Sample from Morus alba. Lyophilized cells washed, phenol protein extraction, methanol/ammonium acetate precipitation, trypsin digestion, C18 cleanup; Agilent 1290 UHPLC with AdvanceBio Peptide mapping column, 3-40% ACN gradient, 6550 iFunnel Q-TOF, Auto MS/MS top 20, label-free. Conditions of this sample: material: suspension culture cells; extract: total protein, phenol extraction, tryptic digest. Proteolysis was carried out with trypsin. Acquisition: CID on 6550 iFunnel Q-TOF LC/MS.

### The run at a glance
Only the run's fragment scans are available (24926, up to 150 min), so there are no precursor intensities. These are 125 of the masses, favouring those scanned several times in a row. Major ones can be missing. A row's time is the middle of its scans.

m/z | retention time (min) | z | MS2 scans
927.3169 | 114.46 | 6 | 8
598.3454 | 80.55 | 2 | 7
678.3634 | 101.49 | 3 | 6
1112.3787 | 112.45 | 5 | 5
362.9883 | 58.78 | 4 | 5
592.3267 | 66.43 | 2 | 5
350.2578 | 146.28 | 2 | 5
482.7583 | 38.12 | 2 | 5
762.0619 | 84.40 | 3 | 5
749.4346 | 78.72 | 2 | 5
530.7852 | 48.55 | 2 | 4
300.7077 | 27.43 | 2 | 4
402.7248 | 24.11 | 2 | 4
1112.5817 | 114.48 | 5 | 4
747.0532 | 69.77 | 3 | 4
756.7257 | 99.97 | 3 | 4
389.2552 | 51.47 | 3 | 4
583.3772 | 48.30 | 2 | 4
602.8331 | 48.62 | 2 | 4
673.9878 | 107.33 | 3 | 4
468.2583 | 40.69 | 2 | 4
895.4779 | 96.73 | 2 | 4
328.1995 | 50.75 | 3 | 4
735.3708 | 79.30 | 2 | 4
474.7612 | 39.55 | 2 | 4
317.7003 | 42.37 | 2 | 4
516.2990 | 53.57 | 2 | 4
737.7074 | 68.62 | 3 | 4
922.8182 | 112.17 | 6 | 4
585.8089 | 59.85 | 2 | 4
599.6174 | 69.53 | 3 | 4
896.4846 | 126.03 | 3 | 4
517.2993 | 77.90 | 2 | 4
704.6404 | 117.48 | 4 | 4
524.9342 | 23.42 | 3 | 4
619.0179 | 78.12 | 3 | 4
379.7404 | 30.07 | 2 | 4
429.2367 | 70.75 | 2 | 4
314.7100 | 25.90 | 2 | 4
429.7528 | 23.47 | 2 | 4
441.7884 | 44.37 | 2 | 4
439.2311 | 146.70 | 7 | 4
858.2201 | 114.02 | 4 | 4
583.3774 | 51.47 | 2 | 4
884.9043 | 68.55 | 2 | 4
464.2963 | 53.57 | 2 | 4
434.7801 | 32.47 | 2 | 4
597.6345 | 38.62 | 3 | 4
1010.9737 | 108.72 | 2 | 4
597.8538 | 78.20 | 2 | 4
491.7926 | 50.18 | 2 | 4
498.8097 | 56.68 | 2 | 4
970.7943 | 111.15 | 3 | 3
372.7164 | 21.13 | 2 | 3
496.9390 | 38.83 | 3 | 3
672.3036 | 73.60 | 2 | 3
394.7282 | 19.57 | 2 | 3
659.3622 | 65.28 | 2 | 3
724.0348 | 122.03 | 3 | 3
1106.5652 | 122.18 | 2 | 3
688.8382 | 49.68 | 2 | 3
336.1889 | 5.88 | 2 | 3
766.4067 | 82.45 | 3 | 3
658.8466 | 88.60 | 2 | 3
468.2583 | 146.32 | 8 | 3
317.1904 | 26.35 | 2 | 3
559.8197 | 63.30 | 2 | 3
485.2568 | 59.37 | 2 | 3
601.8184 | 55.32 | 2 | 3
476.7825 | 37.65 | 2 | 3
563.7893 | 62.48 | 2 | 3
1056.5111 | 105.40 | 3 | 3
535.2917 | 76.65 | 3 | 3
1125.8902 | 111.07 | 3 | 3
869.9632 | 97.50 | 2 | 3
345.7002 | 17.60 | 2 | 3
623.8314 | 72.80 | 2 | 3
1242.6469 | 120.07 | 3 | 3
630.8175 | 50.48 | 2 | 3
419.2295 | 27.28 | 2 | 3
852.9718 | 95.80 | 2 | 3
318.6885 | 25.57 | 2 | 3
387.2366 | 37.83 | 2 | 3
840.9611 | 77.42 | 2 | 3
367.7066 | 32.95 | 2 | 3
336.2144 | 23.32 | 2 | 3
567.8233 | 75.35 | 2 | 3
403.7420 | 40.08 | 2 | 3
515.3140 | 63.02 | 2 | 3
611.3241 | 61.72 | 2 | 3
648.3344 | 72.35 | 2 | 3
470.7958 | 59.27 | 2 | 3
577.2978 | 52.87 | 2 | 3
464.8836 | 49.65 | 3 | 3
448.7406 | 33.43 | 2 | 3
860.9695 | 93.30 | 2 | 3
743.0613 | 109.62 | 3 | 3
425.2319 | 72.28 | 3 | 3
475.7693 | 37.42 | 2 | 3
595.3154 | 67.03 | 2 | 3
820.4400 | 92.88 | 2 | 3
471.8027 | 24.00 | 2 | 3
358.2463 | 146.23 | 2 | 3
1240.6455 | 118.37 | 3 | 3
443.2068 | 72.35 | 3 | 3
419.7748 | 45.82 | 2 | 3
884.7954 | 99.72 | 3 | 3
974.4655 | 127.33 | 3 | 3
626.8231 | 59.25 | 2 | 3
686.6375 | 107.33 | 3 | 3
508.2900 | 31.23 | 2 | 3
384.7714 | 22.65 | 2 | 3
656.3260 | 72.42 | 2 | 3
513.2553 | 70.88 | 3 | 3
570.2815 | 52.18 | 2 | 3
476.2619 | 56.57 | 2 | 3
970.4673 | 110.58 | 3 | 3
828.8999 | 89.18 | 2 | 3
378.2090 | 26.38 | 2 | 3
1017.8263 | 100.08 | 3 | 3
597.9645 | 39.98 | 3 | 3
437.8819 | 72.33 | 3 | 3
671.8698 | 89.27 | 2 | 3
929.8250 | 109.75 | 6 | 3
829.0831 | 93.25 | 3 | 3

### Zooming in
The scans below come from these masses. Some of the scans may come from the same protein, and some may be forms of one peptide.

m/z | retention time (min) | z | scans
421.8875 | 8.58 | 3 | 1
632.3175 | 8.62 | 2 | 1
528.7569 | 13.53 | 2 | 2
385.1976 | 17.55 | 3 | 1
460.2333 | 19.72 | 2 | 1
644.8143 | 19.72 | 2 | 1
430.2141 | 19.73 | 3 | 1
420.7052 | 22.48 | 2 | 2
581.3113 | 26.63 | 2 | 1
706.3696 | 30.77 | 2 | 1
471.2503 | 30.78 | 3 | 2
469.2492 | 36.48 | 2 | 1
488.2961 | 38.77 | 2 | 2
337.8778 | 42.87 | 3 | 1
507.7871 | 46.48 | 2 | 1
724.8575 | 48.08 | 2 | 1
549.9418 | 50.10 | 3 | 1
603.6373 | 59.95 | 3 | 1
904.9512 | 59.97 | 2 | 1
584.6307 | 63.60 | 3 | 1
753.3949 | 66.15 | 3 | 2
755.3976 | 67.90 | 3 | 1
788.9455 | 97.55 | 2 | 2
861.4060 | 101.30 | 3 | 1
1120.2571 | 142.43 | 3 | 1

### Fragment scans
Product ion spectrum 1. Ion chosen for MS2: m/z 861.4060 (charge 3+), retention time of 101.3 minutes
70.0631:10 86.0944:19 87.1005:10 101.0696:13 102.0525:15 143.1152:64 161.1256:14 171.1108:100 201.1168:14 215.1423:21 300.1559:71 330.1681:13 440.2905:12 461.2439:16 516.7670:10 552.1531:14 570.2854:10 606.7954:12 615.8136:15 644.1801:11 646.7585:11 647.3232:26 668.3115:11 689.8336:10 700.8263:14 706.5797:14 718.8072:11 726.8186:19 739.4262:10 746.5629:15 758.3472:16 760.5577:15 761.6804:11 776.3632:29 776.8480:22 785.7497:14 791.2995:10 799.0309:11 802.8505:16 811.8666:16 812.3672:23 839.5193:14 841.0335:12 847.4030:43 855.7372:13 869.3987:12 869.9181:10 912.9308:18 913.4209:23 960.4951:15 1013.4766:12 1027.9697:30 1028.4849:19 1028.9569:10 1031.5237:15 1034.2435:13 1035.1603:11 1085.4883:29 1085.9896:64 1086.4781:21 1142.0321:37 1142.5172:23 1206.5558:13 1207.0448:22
First choice: AVELDTESDGAEIQAALAEWTGQR + a sodium ion in place of a proton (+21.982 Da) (site open) (90%)
Source protein: Glutaredoxin (L484_020532, W9SBA6, Morus notabilis)
Fragment ions: y4 = 461.2439, y5 = 647.3232, y6 = 776.3632, y7 = 847.4030, y8 = 960.4951, y9 = 1031.5237, y11²⁺ = 615.8136, y16²⁺ = 869.3987, y17²⁺ = 912.9308, y19²⁺ = 1027.9697, y20²⁺ = 1085.4883, y21²⁺ = 1142.0321, y21³⁺ = 761.6804, y22²⁺ = 1206.5558, b2 = 171.1108, b3 = 300.1559, b7 = 758.3472, a2 = 143.1152, prec-NH3³⁺ = 855.7372, immonium L/I = 86.0944, immonium Q = 101.0696, y20²⁺+i = 1085.9896

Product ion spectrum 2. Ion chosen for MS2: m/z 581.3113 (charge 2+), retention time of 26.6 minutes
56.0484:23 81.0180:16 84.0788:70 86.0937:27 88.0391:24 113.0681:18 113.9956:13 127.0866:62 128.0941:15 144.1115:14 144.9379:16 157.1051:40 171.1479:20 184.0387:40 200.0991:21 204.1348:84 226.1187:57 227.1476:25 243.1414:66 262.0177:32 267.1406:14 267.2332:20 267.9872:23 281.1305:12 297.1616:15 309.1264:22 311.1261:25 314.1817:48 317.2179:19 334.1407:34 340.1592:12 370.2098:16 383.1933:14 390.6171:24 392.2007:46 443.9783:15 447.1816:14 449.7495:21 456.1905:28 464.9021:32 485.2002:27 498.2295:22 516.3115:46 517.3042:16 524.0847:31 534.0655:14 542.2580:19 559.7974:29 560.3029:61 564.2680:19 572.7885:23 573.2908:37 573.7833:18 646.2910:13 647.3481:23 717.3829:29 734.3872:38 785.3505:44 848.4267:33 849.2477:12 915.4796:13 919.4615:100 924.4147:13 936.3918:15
First choice: AK[Carbamyl]ANSMAQLGK (90%)
Source protein: Fructose-bisphosphate aldolase (L484_025843, W9R2N5, Morus notabilis)
Fragment ions: y2 = 204.1348, y3 = 317.2179, y5 = 516.3115, y6 = 647.3481, y7 = 734.3872, y8 = 848.4267, y9 = 919.4615, b2 = 243.1414, b3 = 314.1817, b6 = 646.2910, b2-NH3 = 226.1187, b3-NH3 = 297.1616, b5-NH3 = 498.2295, prec-NH3²⁺ = 572.7885, internal AQLG = 370.2098, immonium L/I = 86.0937

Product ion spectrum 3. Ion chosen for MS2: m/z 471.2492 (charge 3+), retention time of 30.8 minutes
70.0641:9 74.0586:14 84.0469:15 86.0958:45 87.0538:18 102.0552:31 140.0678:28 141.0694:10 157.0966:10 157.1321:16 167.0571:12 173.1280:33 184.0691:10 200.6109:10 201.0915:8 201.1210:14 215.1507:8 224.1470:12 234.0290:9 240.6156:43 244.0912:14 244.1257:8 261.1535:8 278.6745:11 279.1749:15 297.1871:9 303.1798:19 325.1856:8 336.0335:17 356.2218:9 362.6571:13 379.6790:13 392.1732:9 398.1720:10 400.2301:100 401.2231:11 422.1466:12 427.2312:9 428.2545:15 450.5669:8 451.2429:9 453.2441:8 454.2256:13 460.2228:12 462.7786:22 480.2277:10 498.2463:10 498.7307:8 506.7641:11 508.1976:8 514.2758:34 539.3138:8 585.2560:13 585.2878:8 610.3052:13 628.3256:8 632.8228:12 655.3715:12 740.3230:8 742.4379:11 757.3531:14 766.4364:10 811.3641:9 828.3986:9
First choice: IAK[Carbamyl]DLAENNPGAR (55%); else [Carbamyl]-IAKDLAENNPGAR (30%)
These differ only in where the modification sits.
Source protein: Chalcone synthase 3 (CHS3, A0A0M3STX2, Morus alba)
Fragment ions (best match): y3 = 303.1798, y4 = 400.2301, y5 = 514.2758, y6 = 628.3256, y7 = 757.3531, y8 = 828.3986, b6 = 655.3715, b9²⁺ = 506.7641, y7-NH3 = 740.3230, y8-NH3 = 811.3641, b4-H2O = 453.2441, b4-NH3 = 454.2256, b9-NH3²⁺ = 498.2463, b12-H2O²⁺ = 610.3052, a2 = 157.1321, immonium P = 70.0641, immonium L/I = 86.0958, immonium E = 102.0552

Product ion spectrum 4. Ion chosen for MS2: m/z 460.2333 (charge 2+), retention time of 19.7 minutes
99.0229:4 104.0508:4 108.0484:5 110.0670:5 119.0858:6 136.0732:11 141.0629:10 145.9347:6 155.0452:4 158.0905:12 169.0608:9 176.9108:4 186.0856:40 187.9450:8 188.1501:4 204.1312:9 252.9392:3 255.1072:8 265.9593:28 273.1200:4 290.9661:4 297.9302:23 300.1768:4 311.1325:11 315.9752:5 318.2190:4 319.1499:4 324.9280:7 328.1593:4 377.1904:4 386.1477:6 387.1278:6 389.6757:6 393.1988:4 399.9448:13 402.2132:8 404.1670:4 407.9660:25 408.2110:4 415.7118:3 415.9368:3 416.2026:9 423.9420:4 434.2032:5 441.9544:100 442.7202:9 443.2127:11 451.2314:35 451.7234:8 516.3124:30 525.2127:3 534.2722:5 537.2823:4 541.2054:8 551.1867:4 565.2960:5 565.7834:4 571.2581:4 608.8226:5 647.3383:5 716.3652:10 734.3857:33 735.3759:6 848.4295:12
Against scan 2, the neutral mass is about 242.16 Da lighter. Recurring here: scan 2's y2, y5, y7 and y8.
First choice: ANSMAQLGK (90%)
Source protein: Fructose-bisphosphate aldolase (L484_025843, W9R2N5, Morus notabilis)
Fragment ions: y2 = 204.1312, y5 = 516.3124, y7 = 734.3857, y8 = 848.4295, b2 = 186.0856, b3 = 273.1200, b4 = 404.1670, y7-H2O = 716.3652, y8-H2O²⁺ = 415.7118, y8-NH3²⁺ = 416.2026, b2-NH3 = 169.0608, b3-H2O = 255.1072, b4-H2O = 386.1477, b4-NH3 = 387.1278, a2 = 158.0905, prec-H2O²⁺ = 451.2314, prec-NH3²⁺ = 451.7234, immonium M = 104.0508

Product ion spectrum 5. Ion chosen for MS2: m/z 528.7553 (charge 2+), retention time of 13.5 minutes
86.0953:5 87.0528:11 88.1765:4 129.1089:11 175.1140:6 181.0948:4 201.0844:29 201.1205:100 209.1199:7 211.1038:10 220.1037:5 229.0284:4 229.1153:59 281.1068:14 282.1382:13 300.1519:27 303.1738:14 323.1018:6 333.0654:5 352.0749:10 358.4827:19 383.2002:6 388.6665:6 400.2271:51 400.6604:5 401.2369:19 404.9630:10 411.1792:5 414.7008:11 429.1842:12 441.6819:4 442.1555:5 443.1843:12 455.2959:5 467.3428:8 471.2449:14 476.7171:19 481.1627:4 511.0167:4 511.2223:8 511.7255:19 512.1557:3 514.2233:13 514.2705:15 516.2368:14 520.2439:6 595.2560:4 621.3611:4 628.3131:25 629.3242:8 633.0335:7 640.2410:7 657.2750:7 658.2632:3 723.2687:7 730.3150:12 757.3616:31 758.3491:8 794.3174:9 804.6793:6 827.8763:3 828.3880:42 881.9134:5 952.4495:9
First choice: DLAENNPGAR (99%)
Source protein: Chalcone synthase 3 (CHS3, A0A0M3STX2, Morus alba)
Fragment ions: y3 = 303.1738, y4 = 400.2271, y5 = 514.2705, y6 = 628.3131, y7 = 757.3616, y8 = 828.3880, y8²⁺ = 414.7008, y9²⁺ = 471.2449, b2 = 229.1153, b3 = 300.1519, b6 = 657.2750, y4-NH3 = 383.2002, b2-H2O = 211.1038, b3-H2O = 282.1382, b4-H2O = 411.1792, b6-NH3 = 640.2410, b8-NH3 = 794.3174, a2 = 201.1205, prec-NH3²⁺ = 520.2439, internal AE = 201.0844, immonium L/I = 86.0953

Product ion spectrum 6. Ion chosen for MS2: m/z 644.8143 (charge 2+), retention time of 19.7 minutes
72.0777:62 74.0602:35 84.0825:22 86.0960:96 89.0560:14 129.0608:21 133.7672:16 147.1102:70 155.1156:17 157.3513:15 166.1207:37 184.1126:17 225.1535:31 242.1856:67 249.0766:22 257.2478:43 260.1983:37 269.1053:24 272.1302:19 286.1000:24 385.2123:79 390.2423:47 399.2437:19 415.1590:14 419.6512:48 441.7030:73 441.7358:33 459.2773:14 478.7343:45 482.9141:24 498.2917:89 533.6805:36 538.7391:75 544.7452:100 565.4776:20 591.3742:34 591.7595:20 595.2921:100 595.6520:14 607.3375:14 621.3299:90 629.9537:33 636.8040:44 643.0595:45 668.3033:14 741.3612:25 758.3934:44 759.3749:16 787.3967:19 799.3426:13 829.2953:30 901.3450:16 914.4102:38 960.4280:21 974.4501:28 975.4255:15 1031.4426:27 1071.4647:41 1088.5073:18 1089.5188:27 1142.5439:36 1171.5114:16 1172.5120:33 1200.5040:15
First choice: VTNSEHMTELK (99%)
Source protein: Chalcone synthase 3 (CHS3, A0A0M3STX2, Morus alba)
Fragment ions: y1 = 147.1102, y2 = 260.1983, y5 = 621.3299, y6 = 758.3934, y8 = 974.4501, y9 = 1088.5073, b6 = 668.3033, b7 = 799.3426, y2-H2O = 242.1856, y6-NH3 = 741.3612, y8-H2O²⁺ = 478.7343, y9-NH3 = 1071.4647, y10-NH3 = 1172.5120, immonium T = 74.0602, immonium K-NH3 = 84.0825, immonium L/I = 86.0960

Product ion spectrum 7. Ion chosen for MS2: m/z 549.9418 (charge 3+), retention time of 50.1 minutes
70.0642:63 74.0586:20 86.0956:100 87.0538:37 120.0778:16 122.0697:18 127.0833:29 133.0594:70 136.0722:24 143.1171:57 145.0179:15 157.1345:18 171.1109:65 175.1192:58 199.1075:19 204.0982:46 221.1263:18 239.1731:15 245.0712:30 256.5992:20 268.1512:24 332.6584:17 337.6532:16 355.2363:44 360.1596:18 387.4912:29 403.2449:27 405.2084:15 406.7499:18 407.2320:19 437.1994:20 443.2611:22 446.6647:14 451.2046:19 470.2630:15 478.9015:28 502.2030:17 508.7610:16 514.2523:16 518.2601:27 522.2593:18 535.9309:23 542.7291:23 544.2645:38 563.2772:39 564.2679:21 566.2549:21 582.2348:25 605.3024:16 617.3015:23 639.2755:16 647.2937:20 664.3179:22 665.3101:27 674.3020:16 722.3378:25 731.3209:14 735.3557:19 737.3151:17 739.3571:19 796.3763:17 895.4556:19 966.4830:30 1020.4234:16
First choice: GILAIDESNATC[Carbamidomethyl]GK[Carbamyl]R (85%)
Source protein: Fructose-bisphosphate aldolase (L484_025843, W9R2N5, Morus notabilis)
Fragment ions: y1 = 175.1192, y3 = 403.2449, y4 = 563.2772, y5 = 664.3179, y5²⁺ = 332.6584, y6 = 735.3557, y11²⁺ = 647.2937, y13²⁺ = 739.3571, b2 = 171.1109, b4 = 355.2363, y10-NH3²⁺ = 582.2348, y12-NH3²⁺ = 674.3020, b9-H2O = 895.4556, b10-H2O = 966.4830, a2 = 143.1171, prec-NH3³⁺ = 544.2645, immonium T = 74.0586, immonium L/I = 86.0956, immonium N = 87.0538

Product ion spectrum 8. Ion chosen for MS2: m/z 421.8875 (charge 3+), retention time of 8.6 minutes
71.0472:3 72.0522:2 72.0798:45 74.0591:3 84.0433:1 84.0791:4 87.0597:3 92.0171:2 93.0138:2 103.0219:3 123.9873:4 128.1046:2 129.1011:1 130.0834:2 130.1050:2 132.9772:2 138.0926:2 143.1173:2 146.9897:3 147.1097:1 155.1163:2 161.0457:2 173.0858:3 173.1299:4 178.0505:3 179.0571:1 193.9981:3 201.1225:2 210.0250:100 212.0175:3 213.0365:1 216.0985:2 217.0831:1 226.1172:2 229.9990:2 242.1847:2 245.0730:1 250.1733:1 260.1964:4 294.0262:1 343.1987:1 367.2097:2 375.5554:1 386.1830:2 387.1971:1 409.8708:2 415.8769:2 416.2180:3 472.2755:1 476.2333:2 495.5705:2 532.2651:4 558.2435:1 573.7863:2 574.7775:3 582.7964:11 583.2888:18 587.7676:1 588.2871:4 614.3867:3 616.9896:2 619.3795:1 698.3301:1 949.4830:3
First choice: VTNSEDKTELK (99%)
Source protein: a variant or close relative of Chalcone synthase 3 (CHS3, A0A0M3STX2, Morus alba)
Fragment ions: y1²⁺ = 74.0591, y2 = 260.1964, y6²⁺ = 367.2097, y8 = 949.4830, y9²⁺ = 532.2651, y10²⁺ = 582.7964, b2 = 201.1225, y1-H2O = 129.1011, y2-H2O = 242.1847, y4-H2O = 472.2755, y10-H2O²⁺ = 573.7863, a2 = 173.1299, prec-H2O³⁺ = 415.8769, immonium V = 72.0798, immonium E-H2O = 84.0433

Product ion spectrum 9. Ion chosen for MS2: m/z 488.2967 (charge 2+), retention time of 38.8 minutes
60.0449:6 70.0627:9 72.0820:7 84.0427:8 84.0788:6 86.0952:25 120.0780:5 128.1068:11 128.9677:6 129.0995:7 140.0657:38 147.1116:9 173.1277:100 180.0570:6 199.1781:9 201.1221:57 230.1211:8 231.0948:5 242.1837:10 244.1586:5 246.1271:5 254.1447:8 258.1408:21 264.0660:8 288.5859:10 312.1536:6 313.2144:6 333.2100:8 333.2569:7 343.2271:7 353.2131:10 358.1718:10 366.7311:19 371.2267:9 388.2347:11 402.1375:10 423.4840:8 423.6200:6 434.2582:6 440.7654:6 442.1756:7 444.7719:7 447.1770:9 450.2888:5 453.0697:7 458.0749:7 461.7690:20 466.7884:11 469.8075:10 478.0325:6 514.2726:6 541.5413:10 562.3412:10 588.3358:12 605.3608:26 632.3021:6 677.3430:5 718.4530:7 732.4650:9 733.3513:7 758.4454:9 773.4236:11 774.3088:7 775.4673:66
First choice: SLGLK[Carbamyl]TSVK (90%)
Source protein: Chalcone synthase 3 (CHS3, A0A0M3STX2, Morus alba)
Fragment ions: y1 = 147.1116, y3 = 333.2100, y4 = 434.2582, y5 = 605.3608, y6 = 718.4530, y7 = 775.4673, y7²⁺ = 388.2347, y8²⁺ = 444.7719, b2 = 201.1221, b3 = 258.1408, b4 = 371.2267, y5-NH3 = 588.3358, y7-NH3 = 758.4454, b4-H2O = 353.2131, a1 = 60.0449, a2 = 173.1277, immonium V = 72.0820, immonium K-NH3 = 84.0788, immonium L/I = 86.0952

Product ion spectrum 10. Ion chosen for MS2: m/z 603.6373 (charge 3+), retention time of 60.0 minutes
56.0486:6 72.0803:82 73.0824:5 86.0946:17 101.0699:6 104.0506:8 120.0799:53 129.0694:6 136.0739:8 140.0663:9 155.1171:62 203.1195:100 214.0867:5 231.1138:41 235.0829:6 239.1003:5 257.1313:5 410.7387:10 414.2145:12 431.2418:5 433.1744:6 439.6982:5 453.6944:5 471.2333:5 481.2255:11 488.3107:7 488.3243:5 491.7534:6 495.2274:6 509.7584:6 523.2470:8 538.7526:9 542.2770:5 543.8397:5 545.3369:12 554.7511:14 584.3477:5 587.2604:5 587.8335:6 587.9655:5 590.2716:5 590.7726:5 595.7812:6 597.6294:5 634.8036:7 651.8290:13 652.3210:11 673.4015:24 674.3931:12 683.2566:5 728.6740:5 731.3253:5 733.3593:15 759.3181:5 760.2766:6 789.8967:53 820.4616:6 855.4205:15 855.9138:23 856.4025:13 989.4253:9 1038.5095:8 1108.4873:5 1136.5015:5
First choice: VMLYHQGC[Carbamidomethyl]FAGGTVLR (99%)
Source protein: Chalcone synthase 3 (CHS3, A0A0M3STX2, Morus alba)
Fragment ions: y4 = 488.3243, y5 = 545.3369, y7 = 673.4015, y8 = 820.4616, y8²⁺ = 410.7387, y12²⁺ = 651.8290, y13²⁺ = 733.3593, y14²⁺ = 789.8967, y15²⁺ = 855.4205, b2 = 231.1138, b8 = 989.4253, b8²⁺ = 495.2274, b9 = 1136.5015, y6-H2O = 584.3477, a2 = 203.1195, prec-H2O³⁺ = 597.6294, internal LYH = 414.2145, internal LYHQ = 542.2770, immonium V = 72.0803, immonium L/I = 86.0946, immonium Q = 101.0699, immonium M = 104.0506, immonium F = 120.0799, immonium Y = 136.0739, immonium V+i = 73.0824

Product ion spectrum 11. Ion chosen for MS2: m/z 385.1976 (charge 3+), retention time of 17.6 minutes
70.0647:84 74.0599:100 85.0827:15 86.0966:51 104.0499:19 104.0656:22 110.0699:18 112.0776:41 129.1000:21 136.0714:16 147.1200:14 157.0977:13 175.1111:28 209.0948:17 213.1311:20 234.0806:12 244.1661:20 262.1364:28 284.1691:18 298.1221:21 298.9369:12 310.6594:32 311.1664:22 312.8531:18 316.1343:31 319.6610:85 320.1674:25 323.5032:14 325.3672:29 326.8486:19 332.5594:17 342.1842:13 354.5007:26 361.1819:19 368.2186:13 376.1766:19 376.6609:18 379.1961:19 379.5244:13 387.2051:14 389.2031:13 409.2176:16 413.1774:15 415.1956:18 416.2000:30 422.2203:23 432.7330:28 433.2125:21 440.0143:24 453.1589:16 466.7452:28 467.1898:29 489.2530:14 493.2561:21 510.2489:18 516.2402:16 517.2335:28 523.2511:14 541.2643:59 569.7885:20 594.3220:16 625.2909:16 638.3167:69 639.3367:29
First choice: PSMVTPGAEHK (85%)
Source protein: Fructose-bisphosphate aldolase (L484_025843, W9R2N5, Morus notabilis)
Fragment ions: y1²⁺ = 74.0599, y2 = 284.1691, y5 = 541.2643, y6 = 638.3167, y6²⁺ = 319.6610, b3 = 316.1343, b4 = 415.1956, b5 = 516.2402, y1-H2O = 129.1000, y5-H2O = 523.2511, y5-H2O²⁺ = 262.1364, y6-H2O²⁺ = 310.6594, y7-H2O²⁺ = 361.1819, b3-H2O = 298.1221, a2 = 157.0977, immonium P = 70.0647, immonium M = 104.0499, immonium H = 110.0699

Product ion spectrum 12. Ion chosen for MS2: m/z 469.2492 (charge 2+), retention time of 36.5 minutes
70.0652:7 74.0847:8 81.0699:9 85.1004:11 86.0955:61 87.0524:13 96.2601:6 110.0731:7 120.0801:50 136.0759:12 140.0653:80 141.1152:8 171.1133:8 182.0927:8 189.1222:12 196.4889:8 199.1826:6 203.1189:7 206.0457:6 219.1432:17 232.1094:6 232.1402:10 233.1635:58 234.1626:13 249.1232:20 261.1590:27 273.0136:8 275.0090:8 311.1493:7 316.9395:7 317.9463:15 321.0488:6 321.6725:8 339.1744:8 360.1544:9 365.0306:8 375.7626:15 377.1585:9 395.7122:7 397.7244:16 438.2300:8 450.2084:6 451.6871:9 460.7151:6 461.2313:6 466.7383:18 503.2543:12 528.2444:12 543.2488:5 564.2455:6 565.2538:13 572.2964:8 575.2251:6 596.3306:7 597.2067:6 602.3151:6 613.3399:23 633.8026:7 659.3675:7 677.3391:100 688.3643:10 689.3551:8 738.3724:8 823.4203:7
First choice: FILNQM[Oxidation]R (95%)
Source protein: Chalcone synthase 3 (CHS3, A0A0M3STX2, Morus alba)
Fragment ions: y3 = 450.2084, y4 = 564.2455, y5 = 677.3391, y5²⁺ = 339.1744, y6²⁺ = 395.7122, b2 = 261.1590, y5-CH4SO = 613.3399, a2 = 233.1635, immonium L/I = 86.0955, immonium F = 120.0801

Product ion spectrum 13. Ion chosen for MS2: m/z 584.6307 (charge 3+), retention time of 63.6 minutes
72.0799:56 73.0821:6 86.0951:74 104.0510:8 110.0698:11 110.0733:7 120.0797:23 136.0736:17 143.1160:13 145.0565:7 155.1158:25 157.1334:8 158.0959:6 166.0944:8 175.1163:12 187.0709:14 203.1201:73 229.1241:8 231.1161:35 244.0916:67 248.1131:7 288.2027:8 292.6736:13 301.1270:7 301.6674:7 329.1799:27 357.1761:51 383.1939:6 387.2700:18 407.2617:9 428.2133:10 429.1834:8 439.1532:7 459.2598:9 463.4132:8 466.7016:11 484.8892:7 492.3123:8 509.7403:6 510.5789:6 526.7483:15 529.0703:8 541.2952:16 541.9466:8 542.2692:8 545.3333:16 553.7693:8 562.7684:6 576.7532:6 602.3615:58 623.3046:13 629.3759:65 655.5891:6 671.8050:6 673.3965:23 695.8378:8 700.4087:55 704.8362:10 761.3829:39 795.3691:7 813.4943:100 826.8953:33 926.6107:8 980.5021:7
Compared with scan 10, the neutral mass is about 57.02 Da lighter. The peaks in common include scan 10's b2, y5 and y7. Shifted by that mass, divided by the ion's charge: that scan's y12²⁺ to 623.3046, y13²⁺ to 704.8362, y14²⁺ to 761.3829, y15²⁺ to 826.8953.
First choice: VMLYHQGCFAGGTVLR (99%)
Source protein: Chalcone synthase 3 (CHS3, A0A0M3STX2, Morus alba)
Fragment ions: y1 = 175.1163, y2 = 288.2027, y3 = 387.2700, y5 = 545.3333, y6 = 602.3615, y7 = 673.3965, y10 = 980.5021, y12²⁺ = 623.3046, y13²⁺ = 704.8362, y14²⁺ = 761.3829, y15²⁺ = 826.8953, b2 = 231.1161, b8²⁺ = 466.7016, y6-H2O²⁺ = 292.6736, y13-H2O²⁺ = 695.8378, a2 = 203.1201, internal YH = 301.1270, internal YHQ = 429.1834, internal LYHQ = 542.2692, immonium V = 72.0799, immonium L/I = 86.0951, immonium M = 104.0510, immonium H = 110.0698, immonium F = 120.0797, immonium Y = 136.0736, immonium V+i = 73.0821

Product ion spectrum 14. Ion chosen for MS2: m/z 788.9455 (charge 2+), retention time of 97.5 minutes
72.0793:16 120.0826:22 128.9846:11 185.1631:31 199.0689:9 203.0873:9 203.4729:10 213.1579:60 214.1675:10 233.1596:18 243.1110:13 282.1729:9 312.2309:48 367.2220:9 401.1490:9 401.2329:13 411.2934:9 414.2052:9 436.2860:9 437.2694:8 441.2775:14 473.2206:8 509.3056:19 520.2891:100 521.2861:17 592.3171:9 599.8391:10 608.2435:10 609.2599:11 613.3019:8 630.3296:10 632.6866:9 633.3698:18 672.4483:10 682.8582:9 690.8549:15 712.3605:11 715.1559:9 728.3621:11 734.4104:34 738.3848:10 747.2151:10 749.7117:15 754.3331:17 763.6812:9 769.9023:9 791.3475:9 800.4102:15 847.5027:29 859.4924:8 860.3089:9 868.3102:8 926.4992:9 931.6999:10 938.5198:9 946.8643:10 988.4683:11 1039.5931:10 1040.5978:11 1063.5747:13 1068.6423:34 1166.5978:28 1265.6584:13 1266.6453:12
First choice: VLVVCSELTIPTFR (99%)
Source protein: Chalcone synthase 3 (CHS3, A0A0M3STX2, Morus alba)
Fragment ions: y4 = 520.2891, y5 = 633.3698, y6 = 734.4104, y7 = 847.5027, y9 = 1063.5747, y10 = 1166.5978, y11 = 1265.6584, y12²⁺ = 682.8582, b2 = 213.1579, b3 = 312.2309, b4 = 411.2934, b7-H2O = 712.3605, b9-H2O = 926.4992, b10-H2O = 1039.5931, a2 = 185.1631, immonium V = 72.0793, immonium F = 120.0826, b10-H2O+i = 1040.5978

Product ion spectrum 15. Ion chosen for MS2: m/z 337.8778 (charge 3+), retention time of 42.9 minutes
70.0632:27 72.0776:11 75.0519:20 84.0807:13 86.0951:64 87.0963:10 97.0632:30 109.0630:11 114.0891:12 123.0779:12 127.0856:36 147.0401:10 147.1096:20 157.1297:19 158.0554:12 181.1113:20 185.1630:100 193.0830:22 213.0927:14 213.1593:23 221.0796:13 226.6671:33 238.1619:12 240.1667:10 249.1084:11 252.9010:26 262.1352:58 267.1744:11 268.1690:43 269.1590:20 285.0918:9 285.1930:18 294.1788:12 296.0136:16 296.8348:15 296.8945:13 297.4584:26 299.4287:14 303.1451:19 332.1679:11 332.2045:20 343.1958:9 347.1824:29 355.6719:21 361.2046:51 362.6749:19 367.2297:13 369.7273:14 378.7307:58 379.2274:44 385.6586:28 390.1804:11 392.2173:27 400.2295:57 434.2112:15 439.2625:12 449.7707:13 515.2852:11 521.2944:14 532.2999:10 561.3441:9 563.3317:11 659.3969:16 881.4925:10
First choice: IVPGIK[Carbamyl]VDK (90%)
Source protein: Fructose-bisphosphate aldolase (L484_025843, W9R2N5, Morus notabilis)
Fragment ions: y1 = 147.1096, y2 = 262.1352, y3 = 361.2046, y4 = 532.2999, y7²⁺ = 400.2295, y8²⁺ = 449.7707, b2 = 213.1593, b4 = 367.2297, y3-H2O = 343.1958, y4-NH3 = 515.2852, y8-NH3 = 881.4925, a2 = 185.1630, prec-NH3³⁺ = 332.2045, internal PGIK[Carbamyl] = 439.2625, immonium P = 70.0632, immonium V = 72.0776, immonium K-NH3 = 84.0807, immonium L/I = 86.0951

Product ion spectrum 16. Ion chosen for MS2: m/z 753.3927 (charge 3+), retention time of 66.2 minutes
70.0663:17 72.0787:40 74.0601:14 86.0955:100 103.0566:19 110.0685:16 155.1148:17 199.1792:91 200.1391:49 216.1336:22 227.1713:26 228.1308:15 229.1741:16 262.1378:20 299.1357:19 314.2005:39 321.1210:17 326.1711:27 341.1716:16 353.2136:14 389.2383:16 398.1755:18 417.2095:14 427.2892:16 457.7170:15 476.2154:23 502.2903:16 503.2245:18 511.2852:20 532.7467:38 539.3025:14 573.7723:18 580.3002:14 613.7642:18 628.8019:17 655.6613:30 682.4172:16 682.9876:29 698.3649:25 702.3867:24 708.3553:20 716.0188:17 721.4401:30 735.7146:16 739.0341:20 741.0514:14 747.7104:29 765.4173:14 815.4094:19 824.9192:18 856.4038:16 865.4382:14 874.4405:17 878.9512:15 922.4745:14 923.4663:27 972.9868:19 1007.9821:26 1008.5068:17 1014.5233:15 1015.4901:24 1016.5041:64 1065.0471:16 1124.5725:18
First choice: LISTSEVILPNSENTVGGHLR plus a sodium ion in place of a proton (+21.982 Da), site not determined (25%)
Source protein: a variant or close relative of Chalcone synthase 3 (CHS3, A0A0M3STX2, Morus alba), if the peptide is right
Fragment ions: y5 = 539.3025, y13²⁺ = 708.3553, y16²⁺ = 878.9512, y17²⁺ = 922.4745, y18²⁺ = 972.9868, y19²⁺ = 1016.5041, b2 = 227.1713, b5 = 502.2903, y19-NH3²⁺ = 1007.9821, a2 = 199.1792, prec-NH3³⁺ = 747.7104, internal PNS = 299.1357, immonium P = 70.0663, immonium V = 72.0787, immonium T = 74.0601, immonium L/I = 86.0955, immonium H = 110.0685

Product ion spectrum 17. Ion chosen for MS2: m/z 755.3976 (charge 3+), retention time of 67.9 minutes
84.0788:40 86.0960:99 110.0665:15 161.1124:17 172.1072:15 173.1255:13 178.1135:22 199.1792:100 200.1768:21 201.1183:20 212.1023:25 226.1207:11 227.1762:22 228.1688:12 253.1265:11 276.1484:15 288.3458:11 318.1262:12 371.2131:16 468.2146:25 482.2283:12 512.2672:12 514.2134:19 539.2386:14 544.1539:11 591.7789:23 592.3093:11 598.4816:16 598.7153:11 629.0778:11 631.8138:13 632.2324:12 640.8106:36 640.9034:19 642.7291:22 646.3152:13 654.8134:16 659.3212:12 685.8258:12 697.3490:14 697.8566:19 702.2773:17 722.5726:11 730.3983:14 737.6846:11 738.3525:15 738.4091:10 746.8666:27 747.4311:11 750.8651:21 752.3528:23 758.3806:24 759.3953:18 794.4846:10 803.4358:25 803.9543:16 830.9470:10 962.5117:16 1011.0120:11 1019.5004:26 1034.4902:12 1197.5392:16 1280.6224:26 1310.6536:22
First choice: LISTS[Formyl]EVILPNSENTVGGHLR (15%); else LIS[Formyl]TSEVILPNSENTVGGHLR (15%); else LIST[Formyl]SEVILPNSENTVGGHLR (5%)
These differ only in where the modification sits.
Source protein: a variant or close relative of Chalcone synthase 3 (CHS3, A0A0M3STX2, Morus alba), if the peptide is right
Fragment ions (best match): y12 = 1280.6224, y12²⁺ = 640.8106, y13²⁺ = 697.3490, y15²⁺ = 803.4358, y19²⁺ = 1019.5004, b2 = 227.1762, b6 = 659.3212, b7 = 758.3806, y12-H2O²⁺ = 631.8138, y19-NH3²⁺ = 1011.0120, b5-H2O = 512.2672, a2 = 199.1792, immonium L/I = 86.0960, y13²⁺+i = 697.8566

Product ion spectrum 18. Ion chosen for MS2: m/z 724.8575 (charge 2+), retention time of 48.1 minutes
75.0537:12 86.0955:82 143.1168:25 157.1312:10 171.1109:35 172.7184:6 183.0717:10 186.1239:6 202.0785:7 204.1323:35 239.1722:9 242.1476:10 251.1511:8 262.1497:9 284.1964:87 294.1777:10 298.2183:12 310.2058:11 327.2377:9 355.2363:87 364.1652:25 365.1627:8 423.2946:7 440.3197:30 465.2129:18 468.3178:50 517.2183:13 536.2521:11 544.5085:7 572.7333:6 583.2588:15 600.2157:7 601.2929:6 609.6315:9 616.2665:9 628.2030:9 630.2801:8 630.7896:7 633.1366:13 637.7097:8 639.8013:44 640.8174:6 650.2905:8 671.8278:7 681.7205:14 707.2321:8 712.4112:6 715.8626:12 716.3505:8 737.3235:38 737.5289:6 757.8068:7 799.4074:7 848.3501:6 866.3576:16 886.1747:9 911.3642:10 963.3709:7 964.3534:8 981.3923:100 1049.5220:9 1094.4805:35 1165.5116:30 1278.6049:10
Against scan 7, the neutral mass is about 199.10 Da lighter. Shared peaks include scan 7's b2 and b4. Shifted by that mass, divided by the ion's charge: that scan's y4 to 364.1652 (y3 here), y5 to 465.2129 (y4 here), y6 to 536.2521 (y5 here), y13²⁺ to 639.8013 (y12²⁺ here).
First choice: GILAIDESNATC[Carbamidomethyl]GK (99%)
Source protein: Fructose-bisphosphate aldolase (L484_025843, W9R2N5, Morus notabilis)
Fragment ions: y2 = 204.1323, y3 = 364.1652, y4 = 465.2129, y5 = 536.2521, y6 = 650.2905, y7 = 737.3235, y8 = 866.3576, y9 = 981.3923, y10 = 1094.4805, y11 = 1165.5116, y11²⁺ = 583.2588, y12 = 1278.6049, y12²⁺ = 639.8013, b2 = 171.1109, b3 = 284.1964, b4 = 355.2363, b5 = 468.3178, b8 = 799.4074, y2-H2O = 186.1239, y8-H2O = 848.3501, y9-H2O = 963.3709, y9-NH3 = 964.3534, y12-H2O²⁺ = 630.7896, a2 = 143.1168, a4 = 327.2377, a5 = 440.3197, prec-NH3²⁺ = 716.3505, immonium L/I = 86.0955

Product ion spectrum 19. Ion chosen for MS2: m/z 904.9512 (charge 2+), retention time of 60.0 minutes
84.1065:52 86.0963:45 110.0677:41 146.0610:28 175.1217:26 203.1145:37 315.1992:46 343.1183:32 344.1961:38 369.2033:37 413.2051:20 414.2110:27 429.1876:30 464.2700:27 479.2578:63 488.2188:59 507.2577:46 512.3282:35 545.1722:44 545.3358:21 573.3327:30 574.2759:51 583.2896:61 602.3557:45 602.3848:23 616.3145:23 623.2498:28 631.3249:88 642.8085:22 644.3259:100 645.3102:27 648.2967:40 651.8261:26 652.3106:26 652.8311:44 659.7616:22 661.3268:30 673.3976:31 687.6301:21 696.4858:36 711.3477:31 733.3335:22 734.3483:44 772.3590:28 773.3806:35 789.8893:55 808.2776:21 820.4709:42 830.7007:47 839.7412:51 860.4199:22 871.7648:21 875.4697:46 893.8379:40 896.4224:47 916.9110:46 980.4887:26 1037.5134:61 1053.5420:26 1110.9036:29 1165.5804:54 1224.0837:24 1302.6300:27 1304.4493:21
Same neutral mass as scan 10, in a different charge state and at about the same time. Shared peaks include that scan's y5, y7, y8, y12²⁺ and y14²⁺.
First choice: VMLYHQGC[Carbamidomethyl]FAGGTVLR (99%)
Source protein: Chalcone synthase 3 (CHS3, A0A0M3STX2, Morus alba)
Fragment ions: y1 = 175.1217, y5 = 545.3358, y6 = 602.3557, y7 = 673.3976, y8 = 820.4709, y9 = 980.4887, y10 = 1037.5134, y11 = 1165.5804, y11²⁺ = 583.2896, y12 = 1302.6300, y12²⁺ = 651.8261, y14²⁺ = 789.8893, b3 = 344.1961, b4 = 507.2577, b5 = 644.3259, y11-H2O²⁺ = 574.2759, y12-H2O²⁺ = 642.8085, prec-NH3²⁺ = 896.4224, internal LYH = 414.2110, internal YHQ = 429.1876, immonium L/I = 86.0963

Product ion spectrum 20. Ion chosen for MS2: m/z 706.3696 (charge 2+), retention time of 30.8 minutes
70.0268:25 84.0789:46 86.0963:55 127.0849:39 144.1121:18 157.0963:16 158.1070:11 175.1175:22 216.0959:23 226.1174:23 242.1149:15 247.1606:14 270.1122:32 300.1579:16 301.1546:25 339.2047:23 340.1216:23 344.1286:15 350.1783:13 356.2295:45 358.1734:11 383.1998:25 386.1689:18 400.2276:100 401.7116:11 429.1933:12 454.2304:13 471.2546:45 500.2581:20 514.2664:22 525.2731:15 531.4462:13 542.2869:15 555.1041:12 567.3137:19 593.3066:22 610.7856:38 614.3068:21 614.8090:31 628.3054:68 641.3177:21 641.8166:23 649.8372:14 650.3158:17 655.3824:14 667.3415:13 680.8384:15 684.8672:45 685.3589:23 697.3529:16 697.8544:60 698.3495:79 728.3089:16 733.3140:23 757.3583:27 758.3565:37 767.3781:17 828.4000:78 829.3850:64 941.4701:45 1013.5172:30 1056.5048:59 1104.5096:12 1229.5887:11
Compared with scan 5, the neutral mass is about 355.23 Da heavier. The peaks in common include scan 5's y4, y5, y6, y7 and y8. Moved by the same mass: scan 5's b3 to 655.3824 (b6 here).
First choice: IAK[Carbamyl]DLAENNPGAR (70%); else [Carbamyl]-IAKDLAENNPGAR (20%)
These differ only in where the modification sits.
Source protein: Chalcone synthase 3 (CHS3, A0A0M3STX2, Morus alba)
Fragment ions (best match): y1 = 175.1175, y4 = 400.2276, y5 = 514.2664, y6 = 628.3054, y7 = 757.3583, y8 = 828.4000, y9 = 941.4701, y10 = 1056.5048, y11²⁺ = 614.3068, y12²⁺ = 649.8372, b3 = 356.2295, b4 = 471.2546, b6 = 655.3824, y4-NH3 = 383.1998, y12-NH3²⁺ = 641.3177, b3-NH3 = 339.2047, b4-NH3 = 454.2304, b5-NH3 = 567.3137, b7-NH3 = 767.3781, prec-H2O²⁺ = 697.3529, prec-NH3²⁺ = 697.8544, internal PGA = 226.1174, internal AK[Carbamyl]D = 358.1734, immonium L/I = 86.0963, y11²⁺+i = 614.8090, y12-NH3²⁺+i = 641.8166, prec-NH3²⁺+i = 698.3495

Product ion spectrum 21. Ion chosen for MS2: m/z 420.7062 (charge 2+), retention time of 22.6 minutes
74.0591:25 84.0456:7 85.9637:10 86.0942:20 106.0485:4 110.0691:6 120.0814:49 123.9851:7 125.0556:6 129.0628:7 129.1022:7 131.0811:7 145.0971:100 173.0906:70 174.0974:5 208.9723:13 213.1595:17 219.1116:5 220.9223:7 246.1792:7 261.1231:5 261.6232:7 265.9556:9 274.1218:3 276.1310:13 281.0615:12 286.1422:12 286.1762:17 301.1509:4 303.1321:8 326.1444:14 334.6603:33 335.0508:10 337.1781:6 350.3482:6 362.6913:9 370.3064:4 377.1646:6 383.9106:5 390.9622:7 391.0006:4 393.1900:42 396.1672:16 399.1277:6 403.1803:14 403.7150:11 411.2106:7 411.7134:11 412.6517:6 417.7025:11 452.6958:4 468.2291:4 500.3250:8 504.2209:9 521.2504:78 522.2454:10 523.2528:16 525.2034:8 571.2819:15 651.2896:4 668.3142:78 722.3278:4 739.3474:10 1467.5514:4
First choice: TAFQSMR (95%)
Source protein: EF-hand domain-containing protein (L484_002674, W9RFZ5, Morus notabilis)
Fragment ions: y3 = 393.1900, y4 = 521.2504, y4²⁺ = 261.1231, y5 = 668.3142, y5²⁺ = 334.6603, y6 = 739.3474, b2 = 173.0906, y4-NH3 = 504.2209, y5-NH3 = 651.2896, y5-NH3²⁺ = 326.1444, y6-NH3 = 722.3278, a1 = 74.0591, a2 = 145.0971, internal AF = 219.1116, internal FQ = 276.1310, immonium F = 120.0814

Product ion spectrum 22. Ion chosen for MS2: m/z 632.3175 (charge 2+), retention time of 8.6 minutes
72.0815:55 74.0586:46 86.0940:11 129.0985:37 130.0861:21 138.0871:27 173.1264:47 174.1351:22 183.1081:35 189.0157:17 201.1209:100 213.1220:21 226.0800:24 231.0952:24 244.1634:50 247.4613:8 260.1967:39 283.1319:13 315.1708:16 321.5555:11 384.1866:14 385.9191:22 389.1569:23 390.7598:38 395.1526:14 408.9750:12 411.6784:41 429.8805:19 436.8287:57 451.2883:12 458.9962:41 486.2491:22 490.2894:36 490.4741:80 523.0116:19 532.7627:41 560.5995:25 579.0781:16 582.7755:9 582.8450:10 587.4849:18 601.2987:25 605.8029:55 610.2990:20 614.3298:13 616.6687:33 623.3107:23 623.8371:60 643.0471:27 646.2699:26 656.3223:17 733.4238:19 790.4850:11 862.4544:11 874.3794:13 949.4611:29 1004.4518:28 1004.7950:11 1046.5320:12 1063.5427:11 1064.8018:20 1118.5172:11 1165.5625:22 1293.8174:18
First choice: VTNSEDKTELK (90%)
Source protein: a variant or close relative of Chalcone synthase 3 (CHS3, A0A0M3STX2, Morus alba)
Fragment ions: y2 = 260.1967, y4 = 490.2894, y7 = 862.4544, y9 = 1063.5427, b2 = 201.1209, b3 = 315.1708, b6 = 646.2699, b9 = 1004.4518, y1-NH3 = 130.0861, b4-H2O = 384.1866, a2 = 173.1264, prec-H2O²⁺ = 623.3107, immonium V = 72.0815, immonium L/I = 86.0940

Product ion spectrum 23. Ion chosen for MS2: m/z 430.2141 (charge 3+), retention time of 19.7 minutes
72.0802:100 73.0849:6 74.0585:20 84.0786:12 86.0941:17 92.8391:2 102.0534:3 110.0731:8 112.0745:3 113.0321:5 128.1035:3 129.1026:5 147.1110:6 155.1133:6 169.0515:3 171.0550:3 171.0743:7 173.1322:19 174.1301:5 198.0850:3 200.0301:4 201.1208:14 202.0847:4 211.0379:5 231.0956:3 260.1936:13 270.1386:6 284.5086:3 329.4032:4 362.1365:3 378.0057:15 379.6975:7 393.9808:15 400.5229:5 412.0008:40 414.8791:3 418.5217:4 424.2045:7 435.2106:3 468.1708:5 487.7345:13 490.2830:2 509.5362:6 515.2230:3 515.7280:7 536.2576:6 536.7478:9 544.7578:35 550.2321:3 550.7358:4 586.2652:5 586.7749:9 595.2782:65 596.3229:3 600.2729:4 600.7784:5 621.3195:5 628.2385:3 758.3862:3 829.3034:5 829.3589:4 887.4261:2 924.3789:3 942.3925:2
The same neutral mass as scan 6, at another charge and at about the same time. The peaks in common include scan 6's y1, y2, y5 and y6.
First choice: VTNSEHMTELK (99%)
Source protein: Chalcone synthase 3 (CHS3, A0A0M3STX2, Morus alba)
Fragment ions: y1 = 147.1110, y2 = 260.1936, y4 = 490.2830, y5 = 621.3195, y6 = 758.3862, y6²⁺ = 379.6975, y7 = 887.4261, y8²⁺ = 487.7345, y9²⁺ = 544.7578, y10²⁺ = 595.2782, b2 = 201.1208, b9²⁺ = 515.2230, y1-H2O = 129.1026, y7-H2O²⁺ = 435.2106, y10-H2O²⁺ = 586.2652, y10-NH3²⁺ = 586.7749, prec-H2O³⁺ = 424.2045, internal TE = 231.0956, internal MTE = 362.1365, immonium V = 72.0802, immonium T = 74.0585, immonium L/I = 86.0941, immonium E = 102.0534, immonium H = 110.0731, immonium V+i = 73.0849

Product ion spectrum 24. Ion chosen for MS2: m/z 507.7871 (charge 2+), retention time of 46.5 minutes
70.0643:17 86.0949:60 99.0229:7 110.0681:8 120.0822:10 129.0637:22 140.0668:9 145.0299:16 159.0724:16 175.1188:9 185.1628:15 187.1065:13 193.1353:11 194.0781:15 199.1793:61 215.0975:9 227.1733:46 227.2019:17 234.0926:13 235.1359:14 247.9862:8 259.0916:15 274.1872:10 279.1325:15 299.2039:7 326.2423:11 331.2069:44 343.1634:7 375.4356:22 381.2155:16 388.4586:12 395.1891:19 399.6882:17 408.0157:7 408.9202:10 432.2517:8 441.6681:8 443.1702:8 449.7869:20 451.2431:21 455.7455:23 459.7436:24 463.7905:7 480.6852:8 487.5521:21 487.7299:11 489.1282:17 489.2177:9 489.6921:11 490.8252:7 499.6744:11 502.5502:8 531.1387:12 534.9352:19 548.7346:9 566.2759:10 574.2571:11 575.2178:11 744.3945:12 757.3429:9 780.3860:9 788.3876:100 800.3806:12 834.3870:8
First choice: LIGGDLDGVR (90%)
Source protein: Proton pump-interactor 1 (L484_011324, W9QMM9, Morus notabilis)
Fragment ions: y1 = 175.1188, y2 = 274.1872, y3 = 331.2069, y8 = 788.3876, y9²⁺ = 451.2431, b2 = 227.1733, a2 = 199.1793, internal IGGD = 343.1634, immonium L/I = 86.0949

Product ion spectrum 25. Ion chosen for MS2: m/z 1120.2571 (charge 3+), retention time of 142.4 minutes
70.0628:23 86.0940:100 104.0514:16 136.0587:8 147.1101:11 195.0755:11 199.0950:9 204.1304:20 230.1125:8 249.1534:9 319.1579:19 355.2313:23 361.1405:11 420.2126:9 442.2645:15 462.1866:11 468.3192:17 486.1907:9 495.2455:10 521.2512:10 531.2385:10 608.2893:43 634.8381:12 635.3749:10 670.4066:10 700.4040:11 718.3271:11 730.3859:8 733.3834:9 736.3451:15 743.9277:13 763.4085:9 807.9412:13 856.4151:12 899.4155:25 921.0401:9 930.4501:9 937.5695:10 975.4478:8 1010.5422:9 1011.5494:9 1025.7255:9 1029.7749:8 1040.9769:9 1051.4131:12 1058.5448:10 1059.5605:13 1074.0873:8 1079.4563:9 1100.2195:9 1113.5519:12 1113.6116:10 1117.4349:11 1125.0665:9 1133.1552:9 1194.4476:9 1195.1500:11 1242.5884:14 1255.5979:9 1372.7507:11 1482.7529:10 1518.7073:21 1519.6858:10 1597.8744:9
First choice: QLLLTTPGLGEYISGAILFEETLYQSTTDGK (98%)
Source protein: Fructose-bisphosphate aldolase (L484_025843, W9R2N5, Morus notabilis)
Fragment ions: y1 = 147.1101, y2 = 204.1304, y3 = 319.1579, y4 = 420.2126, y5 = 521.2512, y6 = 608.2893, y7 = 736.3451, y8 = 899.4155, y10 = 1113.5519, y11 = 1242.5884, y13 = 1518.7073, b3 = 355.2313, b4 = 468.3192, b6 = 670.4066, b9 = 937.5695, y7-H2O = 718.3271, b16-NH3 = 1597.8744, immonium P = 70.0628, immonium L/I = 86.0940

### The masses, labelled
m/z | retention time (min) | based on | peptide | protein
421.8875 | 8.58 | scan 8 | VTNSEDKTELK | a variant or close relative of CHS3
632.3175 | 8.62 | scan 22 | VTNSEDKTELK | a variant or close relative of CHS3
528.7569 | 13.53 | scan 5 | DLAENNPGAR | CHS3
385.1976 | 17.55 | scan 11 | PSMVTPGAEHK | Fructose-bisphosphate aldolase (W9R2N5)
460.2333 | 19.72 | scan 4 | ANSMAQLGK | Fructose-bisphosphate aldolase (W9R2N5)
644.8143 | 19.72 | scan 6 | VTNSEHMTELK | CHS3
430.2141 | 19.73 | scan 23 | VTNSEHMTELK | CHS3
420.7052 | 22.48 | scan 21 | TAFQSMR | EF-hand domain-containing protein (W9RFZ5)
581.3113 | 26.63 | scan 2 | AK[Carbamyl]ANSMAQLGK | Fructose-bisphosphate aldolase (W9R2N5)
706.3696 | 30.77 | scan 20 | IAK[Carbamyl]DLAENNPGAR (site uncertain) | CHS3
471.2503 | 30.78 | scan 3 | IAK[Carbamyl]DLAENNPGAR (site uncertain) | CHS3
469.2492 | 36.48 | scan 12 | FILNQM[Oxidation]R | CHS3
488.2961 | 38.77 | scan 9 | SLGLK[Carbamyl]TSVK | CHS3
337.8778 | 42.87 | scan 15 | IVPGIK[Carbamyl]VDK | Fructose-bisphosphate aldolase (W9R2N5)
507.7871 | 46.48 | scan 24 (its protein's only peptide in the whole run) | LIGGDLDGVR | Proton pump-interactor 1 (W9QMM9) (rests on one peptide)
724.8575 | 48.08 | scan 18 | GILAIDESNATC[Carbamidomethyl]GK | Fructose-bisphosphate aldolase (W9R2N5)
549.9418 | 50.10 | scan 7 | GILAIDESNATC[Carbamidomethyl]GK[Carbamyl]R | Fructose-bisphosphate aldolase (W9R2N5)
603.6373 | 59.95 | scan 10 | VMLYHQGC[Carbamidomethyl]FAGGTVLR | CHS3
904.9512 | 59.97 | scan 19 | VMLYHQGC[Carbamidomethyl]FAGGTVLR | CHS3
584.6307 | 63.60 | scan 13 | VMLYHQGCFAGGTVLR | CHS3
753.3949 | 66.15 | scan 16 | LISTSEVILPNSENTVGGHLR plus a sodium ion in place of a proton (+21.982 Da), site not determined (only a guess) | a variant or close relative of CHS3, if the peptide is right
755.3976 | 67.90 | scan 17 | LISTS[Formyl]EVILPNSENTVGGHLR (only a guess) | a variant or close relative of CHS3, if the peptide is right
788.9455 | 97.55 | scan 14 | VLVVCSELTIPTFR | CHS3
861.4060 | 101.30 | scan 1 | AVELDTESDGAEIQAALAEWTGQR plus a sodium ion in place of a proton (+21.982 Da), site not determined | Glutaredoxin (W9SBA6)
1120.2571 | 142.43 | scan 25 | QLLLTTPGLGEYISGAILFEETLYQSTTDGK | Fructose-bisphosphate aldolase (W9R2N5)

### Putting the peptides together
- Scans 2, 4, 7, 11, 15, 18 and 25: 7 peptides of Fructose-bisphosphate aldolase (L484_025843, W9R2N5, Morus notabilis). These scans cover residues 60-74, 92-122, 133-141, 260-270 and 359-369 of its 390 residues.
- Scans 3, 5, 6, 8, 9, 10, 12, 13, 14, 19, 20, 22 and 23: 8 peptides of Chalcone synthase 3 (CHS3, A0A0M3STX2, Morus alba) or of its close relatives. Scans 16 and 17 may belong here too.